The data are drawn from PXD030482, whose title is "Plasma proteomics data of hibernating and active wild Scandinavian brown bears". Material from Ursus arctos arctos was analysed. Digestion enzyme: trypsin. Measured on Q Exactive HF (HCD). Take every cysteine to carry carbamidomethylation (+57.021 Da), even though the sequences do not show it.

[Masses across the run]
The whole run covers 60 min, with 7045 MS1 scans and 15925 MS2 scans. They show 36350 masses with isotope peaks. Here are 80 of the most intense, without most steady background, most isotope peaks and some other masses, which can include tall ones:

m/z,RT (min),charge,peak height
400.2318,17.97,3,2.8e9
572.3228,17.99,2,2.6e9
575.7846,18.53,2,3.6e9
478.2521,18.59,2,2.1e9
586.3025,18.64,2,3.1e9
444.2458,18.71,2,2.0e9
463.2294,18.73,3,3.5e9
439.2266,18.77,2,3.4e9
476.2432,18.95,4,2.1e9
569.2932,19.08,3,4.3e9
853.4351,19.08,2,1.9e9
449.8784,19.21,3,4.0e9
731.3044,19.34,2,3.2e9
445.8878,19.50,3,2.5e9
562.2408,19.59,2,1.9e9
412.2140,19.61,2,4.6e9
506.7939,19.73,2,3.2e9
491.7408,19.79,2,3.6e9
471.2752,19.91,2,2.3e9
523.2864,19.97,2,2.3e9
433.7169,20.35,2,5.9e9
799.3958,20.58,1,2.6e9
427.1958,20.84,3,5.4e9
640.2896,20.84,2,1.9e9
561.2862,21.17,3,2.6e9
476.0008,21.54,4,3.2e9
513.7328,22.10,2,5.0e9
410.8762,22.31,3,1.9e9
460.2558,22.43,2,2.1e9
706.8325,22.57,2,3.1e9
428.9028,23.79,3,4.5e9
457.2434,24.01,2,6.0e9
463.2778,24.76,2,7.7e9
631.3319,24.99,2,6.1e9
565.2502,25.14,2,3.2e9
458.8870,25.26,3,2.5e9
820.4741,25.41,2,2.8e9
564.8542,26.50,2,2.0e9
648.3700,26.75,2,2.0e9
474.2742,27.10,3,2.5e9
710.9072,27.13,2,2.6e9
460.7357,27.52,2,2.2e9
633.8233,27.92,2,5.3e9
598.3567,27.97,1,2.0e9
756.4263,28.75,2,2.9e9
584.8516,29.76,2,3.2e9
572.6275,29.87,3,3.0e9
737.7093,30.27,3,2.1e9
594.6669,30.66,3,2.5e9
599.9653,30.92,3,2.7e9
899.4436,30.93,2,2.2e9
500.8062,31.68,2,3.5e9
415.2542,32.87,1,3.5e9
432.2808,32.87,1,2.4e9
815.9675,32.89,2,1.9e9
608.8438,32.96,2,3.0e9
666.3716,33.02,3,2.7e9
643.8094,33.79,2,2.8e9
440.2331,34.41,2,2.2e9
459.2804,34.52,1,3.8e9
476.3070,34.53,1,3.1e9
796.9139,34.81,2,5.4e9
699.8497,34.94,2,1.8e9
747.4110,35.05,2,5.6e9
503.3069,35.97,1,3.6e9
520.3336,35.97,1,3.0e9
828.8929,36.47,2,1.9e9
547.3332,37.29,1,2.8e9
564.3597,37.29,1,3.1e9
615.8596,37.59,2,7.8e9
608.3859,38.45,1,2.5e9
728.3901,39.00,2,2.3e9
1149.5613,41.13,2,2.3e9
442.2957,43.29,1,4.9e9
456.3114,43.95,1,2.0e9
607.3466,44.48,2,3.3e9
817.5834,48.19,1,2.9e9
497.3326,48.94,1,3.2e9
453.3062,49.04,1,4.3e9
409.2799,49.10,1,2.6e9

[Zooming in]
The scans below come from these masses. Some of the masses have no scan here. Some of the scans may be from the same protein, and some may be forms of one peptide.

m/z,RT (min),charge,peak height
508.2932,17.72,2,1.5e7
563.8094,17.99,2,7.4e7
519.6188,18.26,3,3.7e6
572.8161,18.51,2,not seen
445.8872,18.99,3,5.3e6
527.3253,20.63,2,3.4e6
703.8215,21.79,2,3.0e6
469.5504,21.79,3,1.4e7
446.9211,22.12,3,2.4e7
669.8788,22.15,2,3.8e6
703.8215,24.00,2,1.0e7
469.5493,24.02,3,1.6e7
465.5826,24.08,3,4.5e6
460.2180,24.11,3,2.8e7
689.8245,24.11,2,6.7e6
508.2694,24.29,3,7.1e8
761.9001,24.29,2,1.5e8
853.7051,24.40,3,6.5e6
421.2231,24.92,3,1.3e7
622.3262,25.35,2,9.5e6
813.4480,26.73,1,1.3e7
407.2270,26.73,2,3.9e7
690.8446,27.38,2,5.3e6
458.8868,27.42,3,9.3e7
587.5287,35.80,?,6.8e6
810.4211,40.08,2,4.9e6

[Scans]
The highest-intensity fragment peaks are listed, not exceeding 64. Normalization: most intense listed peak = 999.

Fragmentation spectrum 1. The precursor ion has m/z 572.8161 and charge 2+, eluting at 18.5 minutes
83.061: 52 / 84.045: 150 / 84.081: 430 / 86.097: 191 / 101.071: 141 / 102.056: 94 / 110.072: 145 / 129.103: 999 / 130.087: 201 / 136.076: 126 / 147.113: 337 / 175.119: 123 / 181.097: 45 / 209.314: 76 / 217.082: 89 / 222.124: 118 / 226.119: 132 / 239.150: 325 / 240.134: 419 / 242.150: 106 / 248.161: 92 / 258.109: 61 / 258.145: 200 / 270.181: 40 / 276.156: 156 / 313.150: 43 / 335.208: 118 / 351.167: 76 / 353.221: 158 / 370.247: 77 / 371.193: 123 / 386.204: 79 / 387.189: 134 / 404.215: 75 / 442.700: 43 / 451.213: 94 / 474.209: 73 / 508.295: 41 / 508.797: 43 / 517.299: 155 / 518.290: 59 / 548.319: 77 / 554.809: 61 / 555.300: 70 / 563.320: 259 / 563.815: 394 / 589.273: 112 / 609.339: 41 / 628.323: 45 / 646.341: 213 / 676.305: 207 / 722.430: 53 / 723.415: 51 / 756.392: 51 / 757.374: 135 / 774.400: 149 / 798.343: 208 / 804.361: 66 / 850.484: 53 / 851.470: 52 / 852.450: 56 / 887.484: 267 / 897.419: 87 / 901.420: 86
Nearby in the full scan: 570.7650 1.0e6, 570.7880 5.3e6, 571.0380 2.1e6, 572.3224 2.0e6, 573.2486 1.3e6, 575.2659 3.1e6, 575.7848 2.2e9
Peak identities:
y_1 +K: 147.11
y_2 +E: 276.16
y_3 +Q: 404.22
y_4 +L: 517.30
y_5 +E: 646.34
y_6 +Q: 774.40
y_7 +L: 887.48
y_8++ +K: 508.30
b_3 +QKL: 370.25
y_1-H2O: 129.10
y_1-NH3: 130.09
y_2-H2O: 258.15
y_3-H2O: 386.20
y_3-NH3: 387.19
y_6-H2O: 756.39
y_6-NH3: 757.37
b_2-H2O: 239.15
b_2-NH3: 240.13
b_3-NH3: 353.22
b_5-H2O: 609.34
b_7-H2O: 850.48
b_7-NH3: 851.47
a_1: 101.07
p-H2O++: 563.32
p-NH3++: 563.82
internal-LQ: 242.15
internal-QE: 258.11
internal-LQE: 371.19
imm E-H2O: 84.05
imm K-NH3: 84.08
imm L/I: 86.10
imm E: 102.06
y_8++ 13C: 508.80
Interpretation: QKLQELQEK with an M+1 precursor
ID confidence: 0.65
Alternative assignments: Q[Deamidated]KLQELQEK (0.25)
A deamidated peptide is hard to tell from a heavier isotope of the unmodified one.

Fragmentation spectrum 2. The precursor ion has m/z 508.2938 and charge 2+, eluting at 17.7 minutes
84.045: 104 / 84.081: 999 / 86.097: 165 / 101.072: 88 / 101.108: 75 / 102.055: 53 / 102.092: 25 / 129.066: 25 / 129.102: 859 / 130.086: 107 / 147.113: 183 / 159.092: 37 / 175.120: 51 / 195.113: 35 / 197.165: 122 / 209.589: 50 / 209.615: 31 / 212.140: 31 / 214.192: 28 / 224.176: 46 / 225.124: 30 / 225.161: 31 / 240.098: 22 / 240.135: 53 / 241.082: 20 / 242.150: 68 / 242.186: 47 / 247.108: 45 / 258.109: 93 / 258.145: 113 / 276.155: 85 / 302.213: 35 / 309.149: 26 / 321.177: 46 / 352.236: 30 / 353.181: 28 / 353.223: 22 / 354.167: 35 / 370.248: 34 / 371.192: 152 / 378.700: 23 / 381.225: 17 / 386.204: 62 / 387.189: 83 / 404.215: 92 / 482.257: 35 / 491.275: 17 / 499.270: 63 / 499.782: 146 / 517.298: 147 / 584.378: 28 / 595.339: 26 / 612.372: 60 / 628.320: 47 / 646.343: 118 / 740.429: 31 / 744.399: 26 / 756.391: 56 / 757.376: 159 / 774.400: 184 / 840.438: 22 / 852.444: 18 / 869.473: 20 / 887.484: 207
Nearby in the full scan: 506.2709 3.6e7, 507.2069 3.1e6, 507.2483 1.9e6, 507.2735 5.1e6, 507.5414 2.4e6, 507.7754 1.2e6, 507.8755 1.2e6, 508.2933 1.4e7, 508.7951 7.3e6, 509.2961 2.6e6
Peak identities:
y_1 +K: 147.11
y_2 +E: 276.16
y_3 +Q: 404.22
y_4 +L: 517.30
y_5 +E: 646.34
y_6 +Q: 774.40
y_7 +L: 887.48
b_2 +KL: 242.19
b_3 +Q: 370.25
b_5 +EL: 612.37
b_6 +Q: 740.43
b_7 +E: 869.47
y_1-H2O: 129.10
y_1-NH3: 130.09
y_2-H2O: 258.15
y_3-H2O: 386.20
y_3-NH3: 387.19
y_6-H2O: 756.39
y_6-NH3: 757.38
y_6-H2O++: 378.70
b_2-H2O: 224.18
b_2-NH3: 225.16
b_3-H2O: 352.24
b_4-NH3: 482.26
b_5-NH3: 595.34
b_7-NH3: 852.44
a_1: 101.11
a_2: 214.19
a_5: 584.38
p-NH3++: 499.78
internal-QE-H2O: 240.10
internal-LQ: 242.15
internal-QE: 258.11
internal-LQE-H2O: 353.18
internal-LQE: 371.19
imm E-H2O: 84.05
imm K-NH3: 84.08
imm L/I: 86.10
imm Q: 101.07
imm E: 102.06
Interpretation: KLQELQEK
ID confidence: 0.95
Alternative assignments: none

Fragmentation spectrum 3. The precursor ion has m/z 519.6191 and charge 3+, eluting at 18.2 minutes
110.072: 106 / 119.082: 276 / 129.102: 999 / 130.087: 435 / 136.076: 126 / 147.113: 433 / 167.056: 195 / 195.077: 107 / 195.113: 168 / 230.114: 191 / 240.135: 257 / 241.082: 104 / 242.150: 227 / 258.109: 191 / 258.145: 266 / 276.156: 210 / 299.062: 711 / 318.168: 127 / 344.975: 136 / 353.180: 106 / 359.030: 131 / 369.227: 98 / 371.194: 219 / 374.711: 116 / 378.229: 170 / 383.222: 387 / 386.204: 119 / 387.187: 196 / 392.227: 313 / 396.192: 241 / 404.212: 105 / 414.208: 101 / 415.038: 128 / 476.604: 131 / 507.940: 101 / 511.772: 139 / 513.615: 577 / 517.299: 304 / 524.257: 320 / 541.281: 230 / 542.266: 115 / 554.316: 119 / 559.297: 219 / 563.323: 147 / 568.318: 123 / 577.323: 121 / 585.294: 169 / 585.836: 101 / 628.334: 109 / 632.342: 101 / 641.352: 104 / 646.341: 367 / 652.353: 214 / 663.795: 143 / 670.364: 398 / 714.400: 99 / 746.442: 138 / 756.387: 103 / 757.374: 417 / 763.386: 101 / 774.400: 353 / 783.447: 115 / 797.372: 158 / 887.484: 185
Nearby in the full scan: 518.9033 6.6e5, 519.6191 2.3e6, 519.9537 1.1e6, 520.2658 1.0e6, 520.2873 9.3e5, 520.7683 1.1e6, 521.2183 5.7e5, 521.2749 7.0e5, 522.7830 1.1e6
Against scan 2, the neutral mass is about 541.26 Da heavier. The peaks in common include that scan's y_1, y_2, y_3, y_4, y_5, y_6 and y_7. Moved by the same mass: scan 2's b_2 to 783.45 (b_7 here).
Peak identities:
y_1 +K: 147.11
y_2 +E: 276.16
y_3 +Q: 404.21
y_4 +L: 517.30
y_5 +E: 646.34
y_6 +Q: 774.40
y_7 +L: 887.48
y_12++: 714.40
y_12+++: 476.60
b_3 +EGA: 258.11
b_4 +R: 414.21
b_5 +Q: 542.27
b_6 +K: 670.36
b_7 +L: 783.45
b_7++: 392.23
b_10++ +QEL: 577.32
b_11++ +Q: 641.35
y_1-H2O: 129.10
y_1-NH3: 130.09
y_2-H2O: 258.15
y_3-H2O: 386.20
y_3-NH3: 387.19
y_5-H2O: 628.33
y_6-H2O: 756.39
y_6-NH3: 757.37
y_9-H2O++: 563.32
b_5-H2O: 524.26
b_6-H2O: 652.35
b_7-H2O++: 383.22
b_9-H2O++: 511.77
b_10-H2O++: 568.32
b_11-H2O++: 632.34
a_3: 230.11
p-H2O+++: 513.62
internal-LQ: 242.15
internal-LQE-H2O: 353.18
internal-LQE: 371.19
Interpretation: EGARQKLQELQEK
ID confidence: 0.99
Alternative assignments: none

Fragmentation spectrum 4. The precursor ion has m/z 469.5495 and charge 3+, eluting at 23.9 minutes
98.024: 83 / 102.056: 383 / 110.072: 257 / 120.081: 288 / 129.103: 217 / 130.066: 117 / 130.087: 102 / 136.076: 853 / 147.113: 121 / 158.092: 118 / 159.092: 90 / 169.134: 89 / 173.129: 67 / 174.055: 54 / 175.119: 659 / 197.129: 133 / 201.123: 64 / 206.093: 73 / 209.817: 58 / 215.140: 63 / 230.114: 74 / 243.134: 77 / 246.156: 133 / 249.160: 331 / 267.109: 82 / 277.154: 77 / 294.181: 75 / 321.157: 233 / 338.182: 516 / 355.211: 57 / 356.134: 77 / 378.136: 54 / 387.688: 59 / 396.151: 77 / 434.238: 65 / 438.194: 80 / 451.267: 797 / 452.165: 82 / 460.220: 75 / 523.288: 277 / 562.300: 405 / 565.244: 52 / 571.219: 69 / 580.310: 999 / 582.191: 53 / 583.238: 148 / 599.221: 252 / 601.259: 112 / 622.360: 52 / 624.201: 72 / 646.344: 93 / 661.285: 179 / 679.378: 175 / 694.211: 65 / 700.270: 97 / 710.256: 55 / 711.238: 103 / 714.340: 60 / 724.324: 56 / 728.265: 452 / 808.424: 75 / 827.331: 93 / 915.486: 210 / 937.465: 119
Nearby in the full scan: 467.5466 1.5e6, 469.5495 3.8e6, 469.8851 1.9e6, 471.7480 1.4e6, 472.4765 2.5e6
Peak identities:
y_1 +R: 175.12
y_2 +Y: 338.18
y_3 +L: 451.27
y_4 +E: 580.31
y_5 +V: 679.38
y_6 +E: 808.42
y_7 +E: 937.47
b_4: 599.22
b_5 +E: 728.27
b_6 +V: 827.33
y_1-NH3: 158.09
y_2-NH3: 321.16
y_3-NH3: 434.24
y_4-H2O: 562.30
b_3-H2O: 452.17
b_4-NH3: 582.19
b_5-H2O: 710.26
b_5-NH3: 711.24
a_5: 700.27
internal-EL-CO: 215.14
internal-EL: 243.13
internal-LY-CO: 249.16
internal-HE: 267.11
internal-LY: 277.15
internal-W[Dioxidation]H: 356.13
internal-HEE: 396.15
imm E: 102.06
imm H: 110.07
imm Y: 136.08
imm W: 159.09
Interpretation: NW[Dioxidation]HEEVELYR
ID confidence: 0.85
Alternative assignments: none

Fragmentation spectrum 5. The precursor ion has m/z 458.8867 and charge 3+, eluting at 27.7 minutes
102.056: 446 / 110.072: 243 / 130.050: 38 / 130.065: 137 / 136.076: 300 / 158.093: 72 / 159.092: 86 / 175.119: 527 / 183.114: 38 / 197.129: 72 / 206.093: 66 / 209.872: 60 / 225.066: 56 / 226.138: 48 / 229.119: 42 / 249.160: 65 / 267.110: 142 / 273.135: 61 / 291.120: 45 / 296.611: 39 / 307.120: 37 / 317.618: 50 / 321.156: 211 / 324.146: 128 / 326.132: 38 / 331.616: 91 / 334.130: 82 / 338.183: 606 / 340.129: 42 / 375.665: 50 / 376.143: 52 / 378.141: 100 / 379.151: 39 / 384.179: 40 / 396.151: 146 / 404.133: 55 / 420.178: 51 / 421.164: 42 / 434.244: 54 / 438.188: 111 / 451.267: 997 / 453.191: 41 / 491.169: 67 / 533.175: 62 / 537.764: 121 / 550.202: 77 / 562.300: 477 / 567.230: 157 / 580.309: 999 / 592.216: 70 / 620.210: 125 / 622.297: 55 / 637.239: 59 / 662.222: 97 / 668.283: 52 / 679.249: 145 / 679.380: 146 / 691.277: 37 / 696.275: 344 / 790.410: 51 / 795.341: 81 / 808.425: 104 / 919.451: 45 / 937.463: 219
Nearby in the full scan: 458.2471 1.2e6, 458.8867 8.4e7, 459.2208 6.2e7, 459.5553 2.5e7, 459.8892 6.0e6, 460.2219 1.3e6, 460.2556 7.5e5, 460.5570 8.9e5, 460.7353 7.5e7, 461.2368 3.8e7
Relative to scan 4, the neutral mass is about 31.99 Da lighter. The peaks in common include that scan's y_1, y_2, y_3, y_4, y_5, y_6 and y_7. Shifted by that mass: scan 4's b_4 to 567.23, b_5 to 696.28, b_6 to 795.34.
Peak identities:
y_1 +R: 175.12
y_2 +Y: 338.18
y_3 +L: 451.27
y_3++: 226.14
y_4 +E: 580.31
y_5 +V: 679.38
y_6 +E: 808.43
y_7 +E: 937.46
y_8++ +H: 537.76
b_3 +NWH: 438.19
b_4 +E: 567.23
b_5 +E: 696.28
b_6 +V: 795.34
y_1-NH3: 158.09
y_2-NH3: 321.16
y_3-NH3: 434.24
y_4-H2O: 562.30
y_6-H2O: 790.41
y_7-H2O: 919.45
y_9-NH3++: 622.30
b_3-H2O: 420.18
b_3-NH3: 421.16
b_4-NH3: 550.20
b_5-NH3: 679.25
b_5-NH3++: 340.13
a_2: 273.14
a_5: 668.28
internal-EV: 229.12
internal-HE: 267.11
internal-WH: 324.15
internal-HEE-H2O: 378.14
internal-HEE: 396.15
internal-WHE: 453.19
imm E: 102.06
imm H: 110.07
imm Y: 136.08
imm W: 159.09
Interpretation: NWHEEVELYR
ID confidence: 0.99
Alternative assignments: none

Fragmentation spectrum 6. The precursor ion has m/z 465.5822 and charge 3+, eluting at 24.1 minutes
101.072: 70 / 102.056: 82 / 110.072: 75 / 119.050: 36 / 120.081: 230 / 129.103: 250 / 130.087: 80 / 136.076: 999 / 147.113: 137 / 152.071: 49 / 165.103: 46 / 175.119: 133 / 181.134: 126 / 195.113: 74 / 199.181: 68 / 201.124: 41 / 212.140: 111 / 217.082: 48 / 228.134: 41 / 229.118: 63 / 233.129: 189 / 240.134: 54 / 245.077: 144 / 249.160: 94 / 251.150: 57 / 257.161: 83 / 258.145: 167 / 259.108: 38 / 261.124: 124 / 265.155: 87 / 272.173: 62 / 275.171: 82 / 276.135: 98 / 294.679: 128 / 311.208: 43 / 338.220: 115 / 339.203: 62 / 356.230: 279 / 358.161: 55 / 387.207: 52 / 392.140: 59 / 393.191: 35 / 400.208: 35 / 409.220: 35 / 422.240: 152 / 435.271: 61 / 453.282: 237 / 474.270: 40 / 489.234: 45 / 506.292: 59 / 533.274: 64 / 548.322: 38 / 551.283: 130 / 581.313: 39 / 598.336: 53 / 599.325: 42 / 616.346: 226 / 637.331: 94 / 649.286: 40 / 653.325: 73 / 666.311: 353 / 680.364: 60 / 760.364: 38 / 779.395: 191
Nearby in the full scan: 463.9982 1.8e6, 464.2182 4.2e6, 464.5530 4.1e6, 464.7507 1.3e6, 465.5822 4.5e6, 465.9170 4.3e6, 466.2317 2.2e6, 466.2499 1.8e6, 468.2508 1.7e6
Peak identities:
y_1 +K: 147.11
y_2 +Q: 275.17
y_3 +F: 422.24
y_4 +E: 551.28
y_5 +D: 666.31
y_6 +L: 779.40
b_3 +KVQ: 356.23
b_4 +P: 453.28
b_5 +Y: 616.35
y_1-H2O: 129.10
y_1-NH3: 130.09
y_2-H2O: 257.16
y_2-NH3: 258.15
y_4-H2O: 533.27
y_5-NH3: 649.29
b_3-H2O: 338.22
b_3-NH3: 339.20
b_4-H2O: 435.27
b_5-H2O: 598.34
b_5-NH3: 599.33
internal-LD-CO: 201.12
internal-DE-CO: 217.08
internal-VQ: 228.13
internal-LD: 229.12
internal-PY-CO: 233.13
internal-DE: 245.08
internal-PY: 261.12
internal-FQ: 276.14
internal-LDE: 358.16
internal-PYLD: 489.23
imm Q: 101.07
imm E: 102.06
imm F: 120.08
imm Y: 136.08
Interpretation: KVQPYLDEFQK
ID confidence: 0.99
Alternative assignments: none

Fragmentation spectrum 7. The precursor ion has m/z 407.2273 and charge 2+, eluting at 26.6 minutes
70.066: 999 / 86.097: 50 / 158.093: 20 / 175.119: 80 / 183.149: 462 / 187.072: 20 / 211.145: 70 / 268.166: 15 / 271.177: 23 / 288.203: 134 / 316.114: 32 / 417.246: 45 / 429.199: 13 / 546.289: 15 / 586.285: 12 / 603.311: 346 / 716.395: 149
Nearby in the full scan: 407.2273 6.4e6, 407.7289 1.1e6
Peak identities:
y_1 +R: 175.12
y_2 +L: 288.20
y_3 +E: 417.25
y_4 +E: 546.29
y_5 +G: 603.31
y_6 +L: 716.40
b_2 +PL: 211.15
b_3 +G: 268.17
y_1-NH3: 158.09
y_2-NH3: 271.18
y_5-NH3: 586.29
a_2: 183.15
internal-GE: 187.07
internal-GEE: 316.11
internal-LGEE: 429.20
imm P: 70.07
imm L/I: 86.10
Interpretation: PLGEELR
ID confidence: 0.99
Alternative assignments: none

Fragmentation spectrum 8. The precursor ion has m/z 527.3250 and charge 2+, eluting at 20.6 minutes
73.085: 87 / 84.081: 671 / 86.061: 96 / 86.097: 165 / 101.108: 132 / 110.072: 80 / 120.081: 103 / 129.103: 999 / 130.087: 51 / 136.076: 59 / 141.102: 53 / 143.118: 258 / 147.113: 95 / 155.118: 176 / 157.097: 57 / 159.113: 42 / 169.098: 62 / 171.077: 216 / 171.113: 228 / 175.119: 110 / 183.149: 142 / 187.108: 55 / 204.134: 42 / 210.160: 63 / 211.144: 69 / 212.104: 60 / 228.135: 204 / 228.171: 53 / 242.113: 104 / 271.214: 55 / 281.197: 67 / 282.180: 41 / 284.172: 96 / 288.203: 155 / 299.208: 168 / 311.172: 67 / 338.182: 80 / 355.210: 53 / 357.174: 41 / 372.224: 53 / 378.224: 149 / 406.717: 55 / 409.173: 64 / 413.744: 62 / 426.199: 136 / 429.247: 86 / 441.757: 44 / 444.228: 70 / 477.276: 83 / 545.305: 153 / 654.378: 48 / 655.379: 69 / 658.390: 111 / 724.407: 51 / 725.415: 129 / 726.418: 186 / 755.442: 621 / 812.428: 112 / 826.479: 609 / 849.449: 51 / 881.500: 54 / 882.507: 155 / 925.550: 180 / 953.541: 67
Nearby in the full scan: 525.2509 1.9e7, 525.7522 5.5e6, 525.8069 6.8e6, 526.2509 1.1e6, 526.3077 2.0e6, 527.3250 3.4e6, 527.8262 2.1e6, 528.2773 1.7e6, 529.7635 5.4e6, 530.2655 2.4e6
Peak identities:
y_1 +R: 175.12
y_2 +L: 288.20
y_5 +GAE: 545.31
y_6 +L: 658.39
y_7 +P: 755.44
y_7++: 378.22
y_8 +A: 826.48
y_8++: 413.74
y_9 +V: 925.55
b_2 +KV: 228.17
b_3 +A: 299.21
b_2-H2O: 210.16
b_2-NH3: 211.14
b_3-H2O: 281.20
b_3-NH3: 282.18
a_1: 101.11
a_3: 271.21
imm K-NH3: 84.08
imm L/I: 86.10
Interpretation: KVAPLGAELR
ID confidence: 0.99
Alternative assignments: none

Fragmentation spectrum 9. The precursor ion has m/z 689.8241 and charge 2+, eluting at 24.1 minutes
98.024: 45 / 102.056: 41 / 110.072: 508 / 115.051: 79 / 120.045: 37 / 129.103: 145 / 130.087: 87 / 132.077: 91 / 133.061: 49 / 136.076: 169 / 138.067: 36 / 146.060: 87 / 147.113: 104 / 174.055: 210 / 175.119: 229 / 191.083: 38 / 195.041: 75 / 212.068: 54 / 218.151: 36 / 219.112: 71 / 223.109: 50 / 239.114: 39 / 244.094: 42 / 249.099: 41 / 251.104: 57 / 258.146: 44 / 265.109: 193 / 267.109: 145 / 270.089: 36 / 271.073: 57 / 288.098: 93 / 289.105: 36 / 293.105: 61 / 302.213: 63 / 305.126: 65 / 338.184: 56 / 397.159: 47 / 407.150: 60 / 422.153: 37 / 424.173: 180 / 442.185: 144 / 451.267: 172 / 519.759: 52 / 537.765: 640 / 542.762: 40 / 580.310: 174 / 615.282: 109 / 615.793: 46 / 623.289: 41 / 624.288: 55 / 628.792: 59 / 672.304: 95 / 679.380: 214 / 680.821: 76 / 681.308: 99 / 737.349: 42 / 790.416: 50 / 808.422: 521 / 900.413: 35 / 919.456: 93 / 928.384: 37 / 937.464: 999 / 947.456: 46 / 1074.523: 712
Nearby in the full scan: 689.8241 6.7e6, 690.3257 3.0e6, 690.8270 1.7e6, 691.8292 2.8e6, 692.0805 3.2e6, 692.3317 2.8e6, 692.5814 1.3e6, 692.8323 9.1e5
Against scan 5, the neutral mass is about 4.00 Da heavier. Shared peaks include scan 5's y_1, y_2, y_3, y_4, y_5, y_6, y_7 and y_8++. Shifted by that mass: scan 5's b_3 to 442.19.
Peak identities:
y_1 +R: 175.12
y_2 +Y: 338.18
y_3 +L: 451.27
y_4 +E: 580.31
y_5 +V: 679.38
y_6 +E: 808.42
y_7 +E: 937.46
y_8 +H: 1074.52
y_8++: 537.77
b_2 +NW[Trp->Kynurenin]: 305.13
b_3 +H: 442.19
b_7: 928.38
y_6-H2O: 790.42
y_7-H2O: 919.46
y_9-NH3++: 624.29
b_2-NH3: 288.10
b_3-H2O: 424.17
p-H2O++: 680.82
p-NH3++: 681.31
internal-HE-CO: 239.11
internal-HE-H2O: 249.10
internal-HE: 267.11
imm E: 102.06
imm H: 110.07
imm Y: 136.08
Interpretation: NW[Trp->Kynurenin]HEEVELYR
ID confidence: 0.90
Alternative assignments: none

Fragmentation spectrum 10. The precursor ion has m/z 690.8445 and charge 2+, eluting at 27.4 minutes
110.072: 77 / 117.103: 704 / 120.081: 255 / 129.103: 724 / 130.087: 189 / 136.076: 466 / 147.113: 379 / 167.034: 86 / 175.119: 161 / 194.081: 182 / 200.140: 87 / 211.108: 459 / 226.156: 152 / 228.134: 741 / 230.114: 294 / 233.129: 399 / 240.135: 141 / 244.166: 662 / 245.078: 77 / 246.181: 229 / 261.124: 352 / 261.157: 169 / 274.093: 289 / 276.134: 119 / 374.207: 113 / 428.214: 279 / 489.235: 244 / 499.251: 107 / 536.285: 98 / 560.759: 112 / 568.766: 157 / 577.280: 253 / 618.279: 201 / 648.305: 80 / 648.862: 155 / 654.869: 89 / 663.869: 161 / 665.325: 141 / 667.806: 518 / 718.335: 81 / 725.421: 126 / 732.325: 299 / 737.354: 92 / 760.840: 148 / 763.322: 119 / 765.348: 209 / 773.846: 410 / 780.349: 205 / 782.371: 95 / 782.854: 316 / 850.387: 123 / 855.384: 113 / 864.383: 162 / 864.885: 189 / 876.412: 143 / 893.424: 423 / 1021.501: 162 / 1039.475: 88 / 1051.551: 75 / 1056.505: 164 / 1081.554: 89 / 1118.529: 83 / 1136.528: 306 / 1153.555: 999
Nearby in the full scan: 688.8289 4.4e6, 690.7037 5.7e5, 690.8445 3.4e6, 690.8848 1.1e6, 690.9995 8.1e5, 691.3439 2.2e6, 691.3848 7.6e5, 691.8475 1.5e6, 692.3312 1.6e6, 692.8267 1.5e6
Peak identities:
y_2 +KN: 261.16
y_4 +FQ: 536.29
y_5 +E: 665.33
y_6 +D: 780.35
y_7 +L: 893.42
y_8 +Y: 1056.51
y_9 +P: 1153.56
y_9++: 577.28
b_2 +VQ: 228.13
y_5-NH3: 648.31
y_6-NH3: 763.32
y_7-NH3: 876.41
y_8-NH3: 1039.48
y_9-NH3: 1136.53
y_9-NH3++: 568.77
b_2-NH3: 211.11
a_2: 200.14
internal-PYL: 374.21
internal-PYLD: 489.24
internal-PYLDE: 618.28
internal-PYLDEF: 765.35
imm F: 120.08
imm Y: 136.08
Interpretation: VQPYLDEFQKN
ID confidence: 0.99
Alternative assignments: none

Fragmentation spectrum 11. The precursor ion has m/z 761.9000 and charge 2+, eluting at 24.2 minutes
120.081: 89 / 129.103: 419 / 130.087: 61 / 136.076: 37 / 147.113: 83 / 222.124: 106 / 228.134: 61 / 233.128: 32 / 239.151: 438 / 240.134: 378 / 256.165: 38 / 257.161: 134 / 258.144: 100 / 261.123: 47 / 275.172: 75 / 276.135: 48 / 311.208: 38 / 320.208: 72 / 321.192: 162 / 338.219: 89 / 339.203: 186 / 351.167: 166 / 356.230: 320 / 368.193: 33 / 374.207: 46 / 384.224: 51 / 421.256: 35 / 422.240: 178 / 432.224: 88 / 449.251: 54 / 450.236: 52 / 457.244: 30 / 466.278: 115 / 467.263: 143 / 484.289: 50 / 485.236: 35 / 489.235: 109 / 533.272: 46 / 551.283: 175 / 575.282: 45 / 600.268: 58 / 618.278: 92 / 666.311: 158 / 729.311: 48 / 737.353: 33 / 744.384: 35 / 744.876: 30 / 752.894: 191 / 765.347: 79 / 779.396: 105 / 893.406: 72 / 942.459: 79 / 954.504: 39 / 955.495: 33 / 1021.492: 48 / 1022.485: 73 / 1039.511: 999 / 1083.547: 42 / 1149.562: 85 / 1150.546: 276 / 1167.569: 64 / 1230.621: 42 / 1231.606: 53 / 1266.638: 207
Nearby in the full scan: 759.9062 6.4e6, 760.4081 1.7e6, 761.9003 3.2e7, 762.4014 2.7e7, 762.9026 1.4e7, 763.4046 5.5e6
Against scan 6, the neutral mass is about 128.06 Da heavier. The peaks in common include that scan's y_1, y_2, y_3, y_4, y_5 and y_6. Shifted by that mass: scan 6's b_3 to 484.29 (b_4 here).
Peak identities:
y_1 +K: 147.11
y_2 +Q: 275.17
y_3 +F: 422.24
y_4 +E: 551.28
y_5 +D: 666.31
y_6 +L: 779.40
y_7 +Y: 942.46
y_8 +P: 1039.51
y_9 +Q: 1167.57
y_10 +V: 1266.64
b_2 +QK: 257.16
b_3 +V: 356.23
b_4 +Q: 484.29
y_1-H2O: 129.10
y_1-NH3: 130.09
y_2-NH3: 258.14
y_4-H2O: 533.27
y_8-H2O: 1021.49
y_8-NH3: 1022.49
y_9-H2O: 1149.56
y_9-NH3: 1150.55
y_9-H2O++: 575.28
b_2-H2O: 239.15
b_2-NH3: 240.13
b_3-H2O: 338.22
b_3-NH3: 339.20
b_4-H2O: 466.28
b_4-NH3: 467.26
b_8-H2O: 954.50
b_8-NH3: 955.50
b_9-H2O: 1083.55
b_10-H2O: 1230.62
b_10-NH3: 1231.61
p-H2O++: 752.89
internal-VQ: 228.13
internal-PY-CO: 233.13
internal-PY: 261.12
internal-FQ: 276.14
internal-PYL: 374.21
internal-PYLD: 489.24
internal-PYLDE: 618.28
internal-PYLDEF: 765.35
imm F: 120.08
imm Y: 136.08
Interpretation: QKVQPYLDEFQK
ID confidence: 0.99
Alternative assignments: none

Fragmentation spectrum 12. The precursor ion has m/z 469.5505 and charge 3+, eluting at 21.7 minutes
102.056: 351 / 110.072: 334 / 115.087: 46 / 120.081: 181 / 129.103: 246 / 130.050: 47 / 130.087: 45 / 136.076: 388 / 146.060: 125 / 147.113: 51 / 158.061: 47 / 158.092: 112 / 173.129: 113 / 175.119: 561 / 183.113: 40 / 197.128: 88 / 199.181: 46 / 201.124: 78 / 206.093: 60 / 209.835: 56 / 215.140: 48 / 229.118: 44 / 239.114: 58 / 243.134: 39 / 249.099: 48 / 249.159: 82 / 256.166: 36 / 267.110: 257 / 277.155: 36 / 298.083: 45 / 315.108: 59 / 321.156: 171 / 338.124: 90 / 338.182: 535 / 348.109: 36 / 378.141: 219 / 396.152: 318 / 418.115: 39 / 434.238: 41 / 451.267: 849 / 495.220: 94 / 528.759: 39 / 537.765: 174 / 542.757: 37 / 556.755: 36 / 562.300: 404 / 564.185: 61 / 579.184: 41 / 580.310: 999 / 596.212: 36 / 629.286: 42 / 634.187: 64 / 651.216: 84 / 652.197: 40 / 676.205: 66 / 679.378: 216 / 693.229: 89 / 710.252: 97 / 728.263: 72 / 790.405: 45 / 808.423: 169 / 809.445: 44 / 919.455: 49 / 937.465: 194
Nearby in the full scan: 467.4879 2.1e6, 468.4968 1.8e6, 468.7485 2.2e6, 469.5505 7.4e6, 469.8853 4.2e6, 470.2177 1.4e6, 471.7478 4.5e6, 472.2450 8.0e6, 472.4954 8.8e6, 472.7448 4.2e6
Same precursor as scan 4, but 2 min earlier. Recurring here: that scan's b_5, y_1, y_2, y_3, y_4, y_5, y_6 and y_7.
Peak identities:
y_1 +R: 175.12
y_2 +Y: 338.18
y_3 +L: 451.27
y_4 +E: 580.31
y_5 +V: 679.38
y_6 +E: 808.42
y_7 +E: 937.47
y_8++ +H: 537.77
b_5: 728.26
y_1-NH3: 158.09
y_2-NH3: 321.16
y_3-NH3: 434.24
y_4-H2O: 562.30
y_6-H2O: 790.41
y_7-H2O: 919.46
y_8-H2O++: 528.76
b_2-H2O: 315.11
b_5-H2O: 710.25
internal-EV-CO: 201.12
internal-EL-CO: 215.14
internal-EV: 229.12
internal-HE-CO: 239.11
internal-EL: 243.13
internal-HE-H2O: 249.10
internal-LY-CO: 249.16
internal-HE: 267.11
internal-LY: 277.16
internal-HEE-H2O: 378.14
internal-HEE: 396.15
internal-HEEV: 495.22
imm E: 102.06
imm H: 110.07
imm Y: 136.08
Interpretation: NW[Dioxidation]HEEVELYR
ID confidence: 0.90
Alternative assignments: none

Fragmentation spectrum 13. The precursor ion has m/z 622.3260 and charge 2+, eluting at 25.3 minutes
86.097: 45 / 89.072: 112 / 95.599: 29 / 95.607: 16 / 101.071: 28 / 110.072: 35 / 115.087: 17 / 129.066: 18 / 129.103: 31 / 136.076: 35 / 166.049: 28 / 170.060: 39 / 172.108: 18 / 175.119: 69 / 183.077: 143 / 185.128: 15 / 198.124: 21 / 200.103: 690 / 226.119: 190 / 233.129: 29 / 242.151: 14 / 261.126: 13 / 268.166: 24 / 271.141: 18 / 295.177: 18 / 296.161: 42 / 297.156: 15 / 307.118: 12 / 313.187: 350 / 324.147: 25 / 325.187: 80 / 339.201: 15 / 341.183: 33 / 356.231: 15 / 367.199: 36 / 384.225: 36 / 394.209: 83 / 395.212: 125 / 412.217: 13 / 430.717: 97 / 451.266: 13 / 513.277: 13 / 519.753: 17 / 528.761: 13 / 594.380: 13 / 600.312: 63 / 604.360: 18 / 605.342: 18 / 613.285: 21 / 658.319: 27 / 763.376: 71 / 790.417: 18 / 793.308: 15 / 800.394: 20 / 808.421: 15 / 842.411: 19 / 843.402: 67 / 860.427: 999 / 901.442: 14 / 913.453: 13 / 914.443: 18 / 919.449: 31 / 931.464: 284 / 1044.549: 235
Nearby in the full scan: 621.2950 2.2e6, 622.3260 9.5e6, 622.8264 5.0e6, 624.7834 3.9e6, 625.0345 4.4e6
Peak identities:
y_1 +R: 175.12
y_4 +D[Dehydrated]QL: 513.28
y_5 +S: 600.31
y_6 +Y: 763.38
y_7 +P: 860.43
y_7++: 430.72
y_8 +A: 931.46
y_9 +L: 1044.55
b_2 +AQ: 200.10
b_3 +L: 313.19
b_4 +A: 384.23
y_7-H2O: 842.41
y_7-NH3: 843.40
y_8-H2O: 913.45
y_8-NH3: 914.44
b_2-NH3: 183.08
b_3-H2O: 295.18
b_3-NH3: 296.16
b_4-NH3: 367.20
a_2: 172.11
a_4: 356.23
internal-LA: 185.13
internal-PY-CO: 233.13
internal-QL: 242.15
internal-PY: 261.13
imm L/I: 86.10
imm Q: 101.07
imm Y: 136.08
Interpretation: AQLAPYSD[Dehydrated]QLR
ID confidence: 0.80
Alternative assignments: none

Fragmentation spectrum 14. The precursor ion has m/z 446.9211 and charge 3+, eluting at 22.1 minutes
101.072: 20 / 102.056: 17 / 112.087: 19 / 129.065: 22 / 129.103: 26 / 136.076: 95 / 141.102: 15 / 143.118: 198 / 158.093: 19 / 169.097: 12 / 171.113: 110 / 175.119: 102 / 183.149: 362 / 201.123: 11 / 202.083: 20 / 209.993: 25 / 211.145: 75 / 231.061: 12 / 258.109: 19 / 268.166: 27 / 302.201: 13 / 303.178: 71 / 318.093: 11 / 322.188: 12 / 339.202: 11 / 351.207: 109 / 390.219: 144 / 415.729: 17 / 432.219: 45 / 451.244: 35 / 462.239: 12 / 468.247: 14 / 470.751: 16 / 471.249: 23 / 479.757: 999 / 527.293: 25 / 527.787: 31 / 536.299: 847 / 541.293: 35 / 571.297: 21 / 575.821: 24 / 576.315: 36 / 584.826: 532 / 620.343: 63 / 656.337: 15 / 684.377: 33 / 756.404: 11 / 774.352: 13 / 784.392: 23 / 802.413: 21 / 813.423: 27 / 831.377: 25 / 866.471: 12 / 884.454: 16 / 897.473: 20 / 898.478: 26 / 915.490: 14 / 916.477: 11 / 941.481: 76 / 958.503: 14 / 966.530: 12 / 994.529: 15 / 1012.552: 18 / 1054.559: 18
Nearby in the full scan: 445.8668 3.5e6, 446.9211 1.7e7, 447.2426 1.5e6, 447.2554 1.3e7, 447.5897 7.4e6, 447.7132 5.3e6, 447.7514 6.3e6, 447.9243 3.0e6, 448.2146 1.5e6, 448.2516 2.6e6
Peak identities:
y_1 +R: 175.12
y_3 +GA: 303.18
y_4 +E: 432.22
y_6++ +LR: 351.21
y_7++ +E: 415.73
y_8++ +A: 451.24
y_9 +G: 958.50
y_9++: 479.76
y_10++ +L: 536.30
y_11++ +P: 584.83
y_11+++: 390.22
y_12++ +A: 620.34
b_2 +VA: 171.11
b_3 +P: 268.17
y_1-NH3: 158.09
y_5-NH3: 571.30
y_6-NH3: 684.38
y_7-NH3: 813.42
y_8-NH3: 884.45
y_9-NH3: 941.48
y_9-H2O++: 470.75
y_9-NH3++: 471.25
y_10-NH3: 1054.56
y_10-H2O++: 527.29
y_10-NH3++: 527.79
y_11-H2O++: 575.82
y_11-NH3++: 576.32
a_2: 143.12
internal-GA-CO: 101.07
internal-GA: 129.07
internal-AP-CO: 141.10
internal-AP: 169.10
internal-PL-CO: 183.15
internal-PL: 211.15
internal-GAE: 258.11
internal-APLG: 339.20
internal-PLGAE: 468.25
imm E: 102.06
imm R-NH3: 112.09
Interpretation: VAPLGAELREGAR
ID confidence: 0.99
Alternative assignments: none

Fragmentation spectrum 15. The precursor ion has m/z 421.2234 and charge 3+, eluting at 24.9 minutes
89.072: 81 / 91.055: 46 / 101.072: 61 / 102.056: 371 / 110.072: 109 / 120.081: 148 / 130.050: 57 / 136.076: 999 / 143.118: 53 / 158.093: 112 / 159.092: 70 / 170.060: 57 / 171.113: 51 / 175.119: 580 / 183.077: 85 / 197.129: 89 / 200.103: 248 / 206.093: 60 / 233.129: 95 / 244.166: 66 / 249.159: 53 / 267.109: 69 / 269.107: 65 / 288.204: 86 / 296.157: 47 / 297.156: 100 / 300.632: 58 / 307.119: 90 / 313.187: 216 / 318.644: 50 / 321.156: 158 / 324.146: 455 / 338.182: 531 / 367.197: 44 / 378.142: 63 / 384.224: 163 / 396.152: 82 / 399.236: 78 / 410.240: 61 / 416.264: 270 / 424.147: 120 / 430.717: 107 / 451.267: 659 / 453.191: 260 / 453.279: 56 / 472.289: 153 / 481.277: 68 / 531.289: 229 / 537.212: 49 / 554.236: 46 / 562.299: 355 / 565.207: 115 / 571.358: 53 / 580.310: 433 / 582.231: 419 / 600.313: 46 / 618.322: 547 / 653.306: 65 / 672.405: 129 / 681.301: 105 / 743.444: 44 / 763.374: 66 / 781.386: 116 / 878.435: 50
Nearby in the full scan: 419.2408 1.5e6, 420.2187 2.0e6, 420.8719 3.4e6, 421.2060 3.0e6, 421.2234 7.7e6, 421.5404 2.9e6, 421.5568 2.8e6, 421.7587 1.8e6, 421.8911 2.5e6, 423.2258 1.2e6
Peak identities:
y_1 +R: 175.12
y_2 +L: 288.20
y_3 +Q: 416.26
y_4 +D: 531.29
y_5 +S: 618.32
y_6 +Y: 781.39
y_7 +P: 878.44
b_2 +AQ: 200.10
b_3 +L: 313.19
b_4 +A: 384.22
b_5 +P: 481.28
y_1-NH3: 158.09
y_3-NH3: 399.24
y_5-H2O: 600.31
y_6-H2O: 763.37
y_7-H2O++: 430.72
b_2-NH3: 183.08
b_4-NH3: 367.20
a_5: 453.28
internal-QLAP: 410.24
imm Q: 101.07
imm Y: 136.08
Interpretation: AQLAPYSDQLR
ID confidence: 0.99
Alternative assignments: none
Further peaks fit a co-eluting peptide: WHEEVEIYR/3 at m/z 420.87, with b_2 324.15, y_2 338.18, y_3 451.27, b_3 453.19, y_4 580.31, b_4 582.23, b_5 681.30

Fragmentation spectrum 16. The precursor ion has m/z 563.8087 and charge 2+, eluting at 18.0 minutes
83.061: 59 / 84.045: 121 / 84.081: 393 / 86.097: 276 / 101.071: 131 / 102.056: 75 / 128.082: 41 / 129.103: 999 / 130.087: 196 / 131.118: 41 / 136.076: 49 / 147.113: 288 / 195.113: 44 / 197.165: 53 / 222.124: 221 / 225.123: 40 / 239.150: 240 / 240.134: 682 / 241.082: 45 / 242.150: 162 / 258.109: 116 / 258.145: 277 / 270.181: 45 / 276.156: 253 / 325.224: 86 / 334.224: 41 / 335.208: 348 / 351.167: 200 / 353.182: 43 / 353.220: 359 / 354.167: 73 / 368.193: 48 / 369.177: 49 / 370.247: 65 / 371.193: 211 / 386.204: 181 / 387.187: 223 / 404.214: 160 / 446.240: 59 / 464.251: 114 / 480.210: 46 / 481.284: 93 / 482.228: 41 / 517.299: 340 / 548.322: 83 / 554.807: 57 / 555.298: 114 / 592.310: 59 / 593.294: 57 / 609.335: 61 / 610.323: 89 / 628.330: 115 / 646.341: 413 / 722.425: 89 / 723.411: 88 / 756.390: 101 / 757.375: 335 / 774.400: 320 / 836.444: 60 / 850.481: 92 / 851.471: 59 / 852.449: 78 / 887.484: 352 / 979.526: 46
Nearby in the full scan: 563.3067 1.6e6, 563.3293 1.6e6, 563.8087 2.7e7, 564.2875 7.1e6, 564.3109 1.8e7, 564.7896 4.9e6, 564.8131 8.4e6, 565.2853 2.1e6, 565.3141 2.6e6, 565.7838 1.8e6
Against scan 2, the neutral mass is about 111.03 Da heavier. The peaks in common include that scan's y_1, y_2, y_3, y_4, y_5, y_6 and y_7. Moved by the same mass: scan 2's b_2 to 353.22 (b_3 here), b_5 to 723.41 (b_6 here), b_6 to 851.47 (b_7 here).
Peak identities:
y_1 +K: 147.11
y_2 +E: 276.16
y_3 +Q: 404.21
y_4 +L: 517.30
y_5 +E: 646.34
y_6 +Q: 774.40
y_7 +L: 887.48
b_2 +[Gln->pyro-Glu]-QK: 240.13
b_3 +L: 353.22
b_5 +QE: 610.32
b_6 +L: 723.41
b_7 +Q: 851.47
y_1-H2O: 129.10
y_1-NH3: 130.09
y_2-H2O: 258.15
y_3-H2O: 386.20
y_3-NH3: 387.19
y_5-H2O: 628.33
y_6-H2O: 756.39
y_6-NH3: 757.38
b_2-H2O: 222.12
b_3-H2O: 335.21
b_4-NH3: 464.25
b_5-H2O: 592.31
b_5-NH3: 593.29
a_1: 84.05
a_3: 325.22
p-H2O++: 554.81
p-NH3++: 555.30
internal-LQ: 242.15
internal-QE: 258.11
internal-LQE-H2O: 353.18
internal-KLQ: 370.25
internal-LQE: 371.19
imm K-NH3: 84.08
imm L/I: 86.10
imm Q: 101.07
imm E: 102.06
Interpretation: [Gln->pyro-Glu]-QKLQELQEK
ID confidence: 0.99
Alternative assignments: none

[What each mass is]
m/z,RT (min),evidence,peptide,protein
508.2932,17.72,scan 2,KLQELQEK,APOA1
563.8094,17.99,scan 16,[Gln->pyro-Glu]-QKLQELQEK,APOA1
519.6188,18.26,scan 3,EGARQKLQELQEK,APOA1
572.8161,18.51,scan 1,QKLQELQEK with an M+1 precursor (uncertain),APOA1
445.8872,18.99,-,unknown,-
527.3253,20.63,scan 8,KVAPLGAELR,APOA1
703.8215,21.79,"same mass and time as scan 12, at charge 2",NW[Dioxidation]HEEVELYR,APOA1
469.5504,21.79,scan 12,NW[Dioxidation]HEEVELYR,APOA1
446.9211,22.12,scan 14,VAPLGAELREGAR,APOA1
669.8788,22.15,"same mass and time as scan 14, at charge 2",VAPLGAELREGAR,APOA1
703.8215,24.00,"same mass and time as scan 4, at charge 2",NW[Dioxidation]HEEVELYR,APOA1
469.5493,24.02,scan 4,NW[Dioxidation]HEEVELYR,APOA1
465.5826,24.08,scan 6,KVQPYLDEFQK,APOA1
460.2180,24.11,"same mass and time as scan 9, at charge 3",NW[Trp->Kynurenin]HEEVELYR,APOA1
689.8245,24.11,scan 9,NW[Trp->Kynurenin]HEEVELYR,APOA1
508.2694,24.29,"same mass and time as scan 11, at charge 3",QKVQPYLDEFQK,APOA1
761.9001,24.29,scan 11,QKVQPYLDEFQK,APOA1
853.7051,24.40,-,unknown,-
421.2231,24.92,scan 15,AQLAPYSDQLR,APOA1
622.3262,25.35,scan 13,AQLAPYSD[Dehydrated]QLR (uncertain),"APOA1, if the peptide is right"
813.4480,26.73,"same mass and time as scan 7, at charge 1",PLGEELR,APOA1
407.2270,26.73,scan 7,PLGEELR,APOA1
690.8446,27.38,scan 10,VQPYLDEFQKN,APOA1
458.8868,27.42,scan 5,NWHEEVELYR,APOA1
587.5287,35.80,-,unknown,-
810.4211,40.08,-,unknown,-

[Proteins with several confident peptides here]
- Scans 1, 2, 3, 4, 5, 6, 7, 8, 9, 10, 11, 12, 14, 15 and 16: 11 peptides of Apolipoprotein A-I (APOA1, A0A452S0P0, Ursus americanus). These scans cover residues 118-139, 141-163, 166-172 and 184-194 of its 266 residues. Scan 13 may belong here too.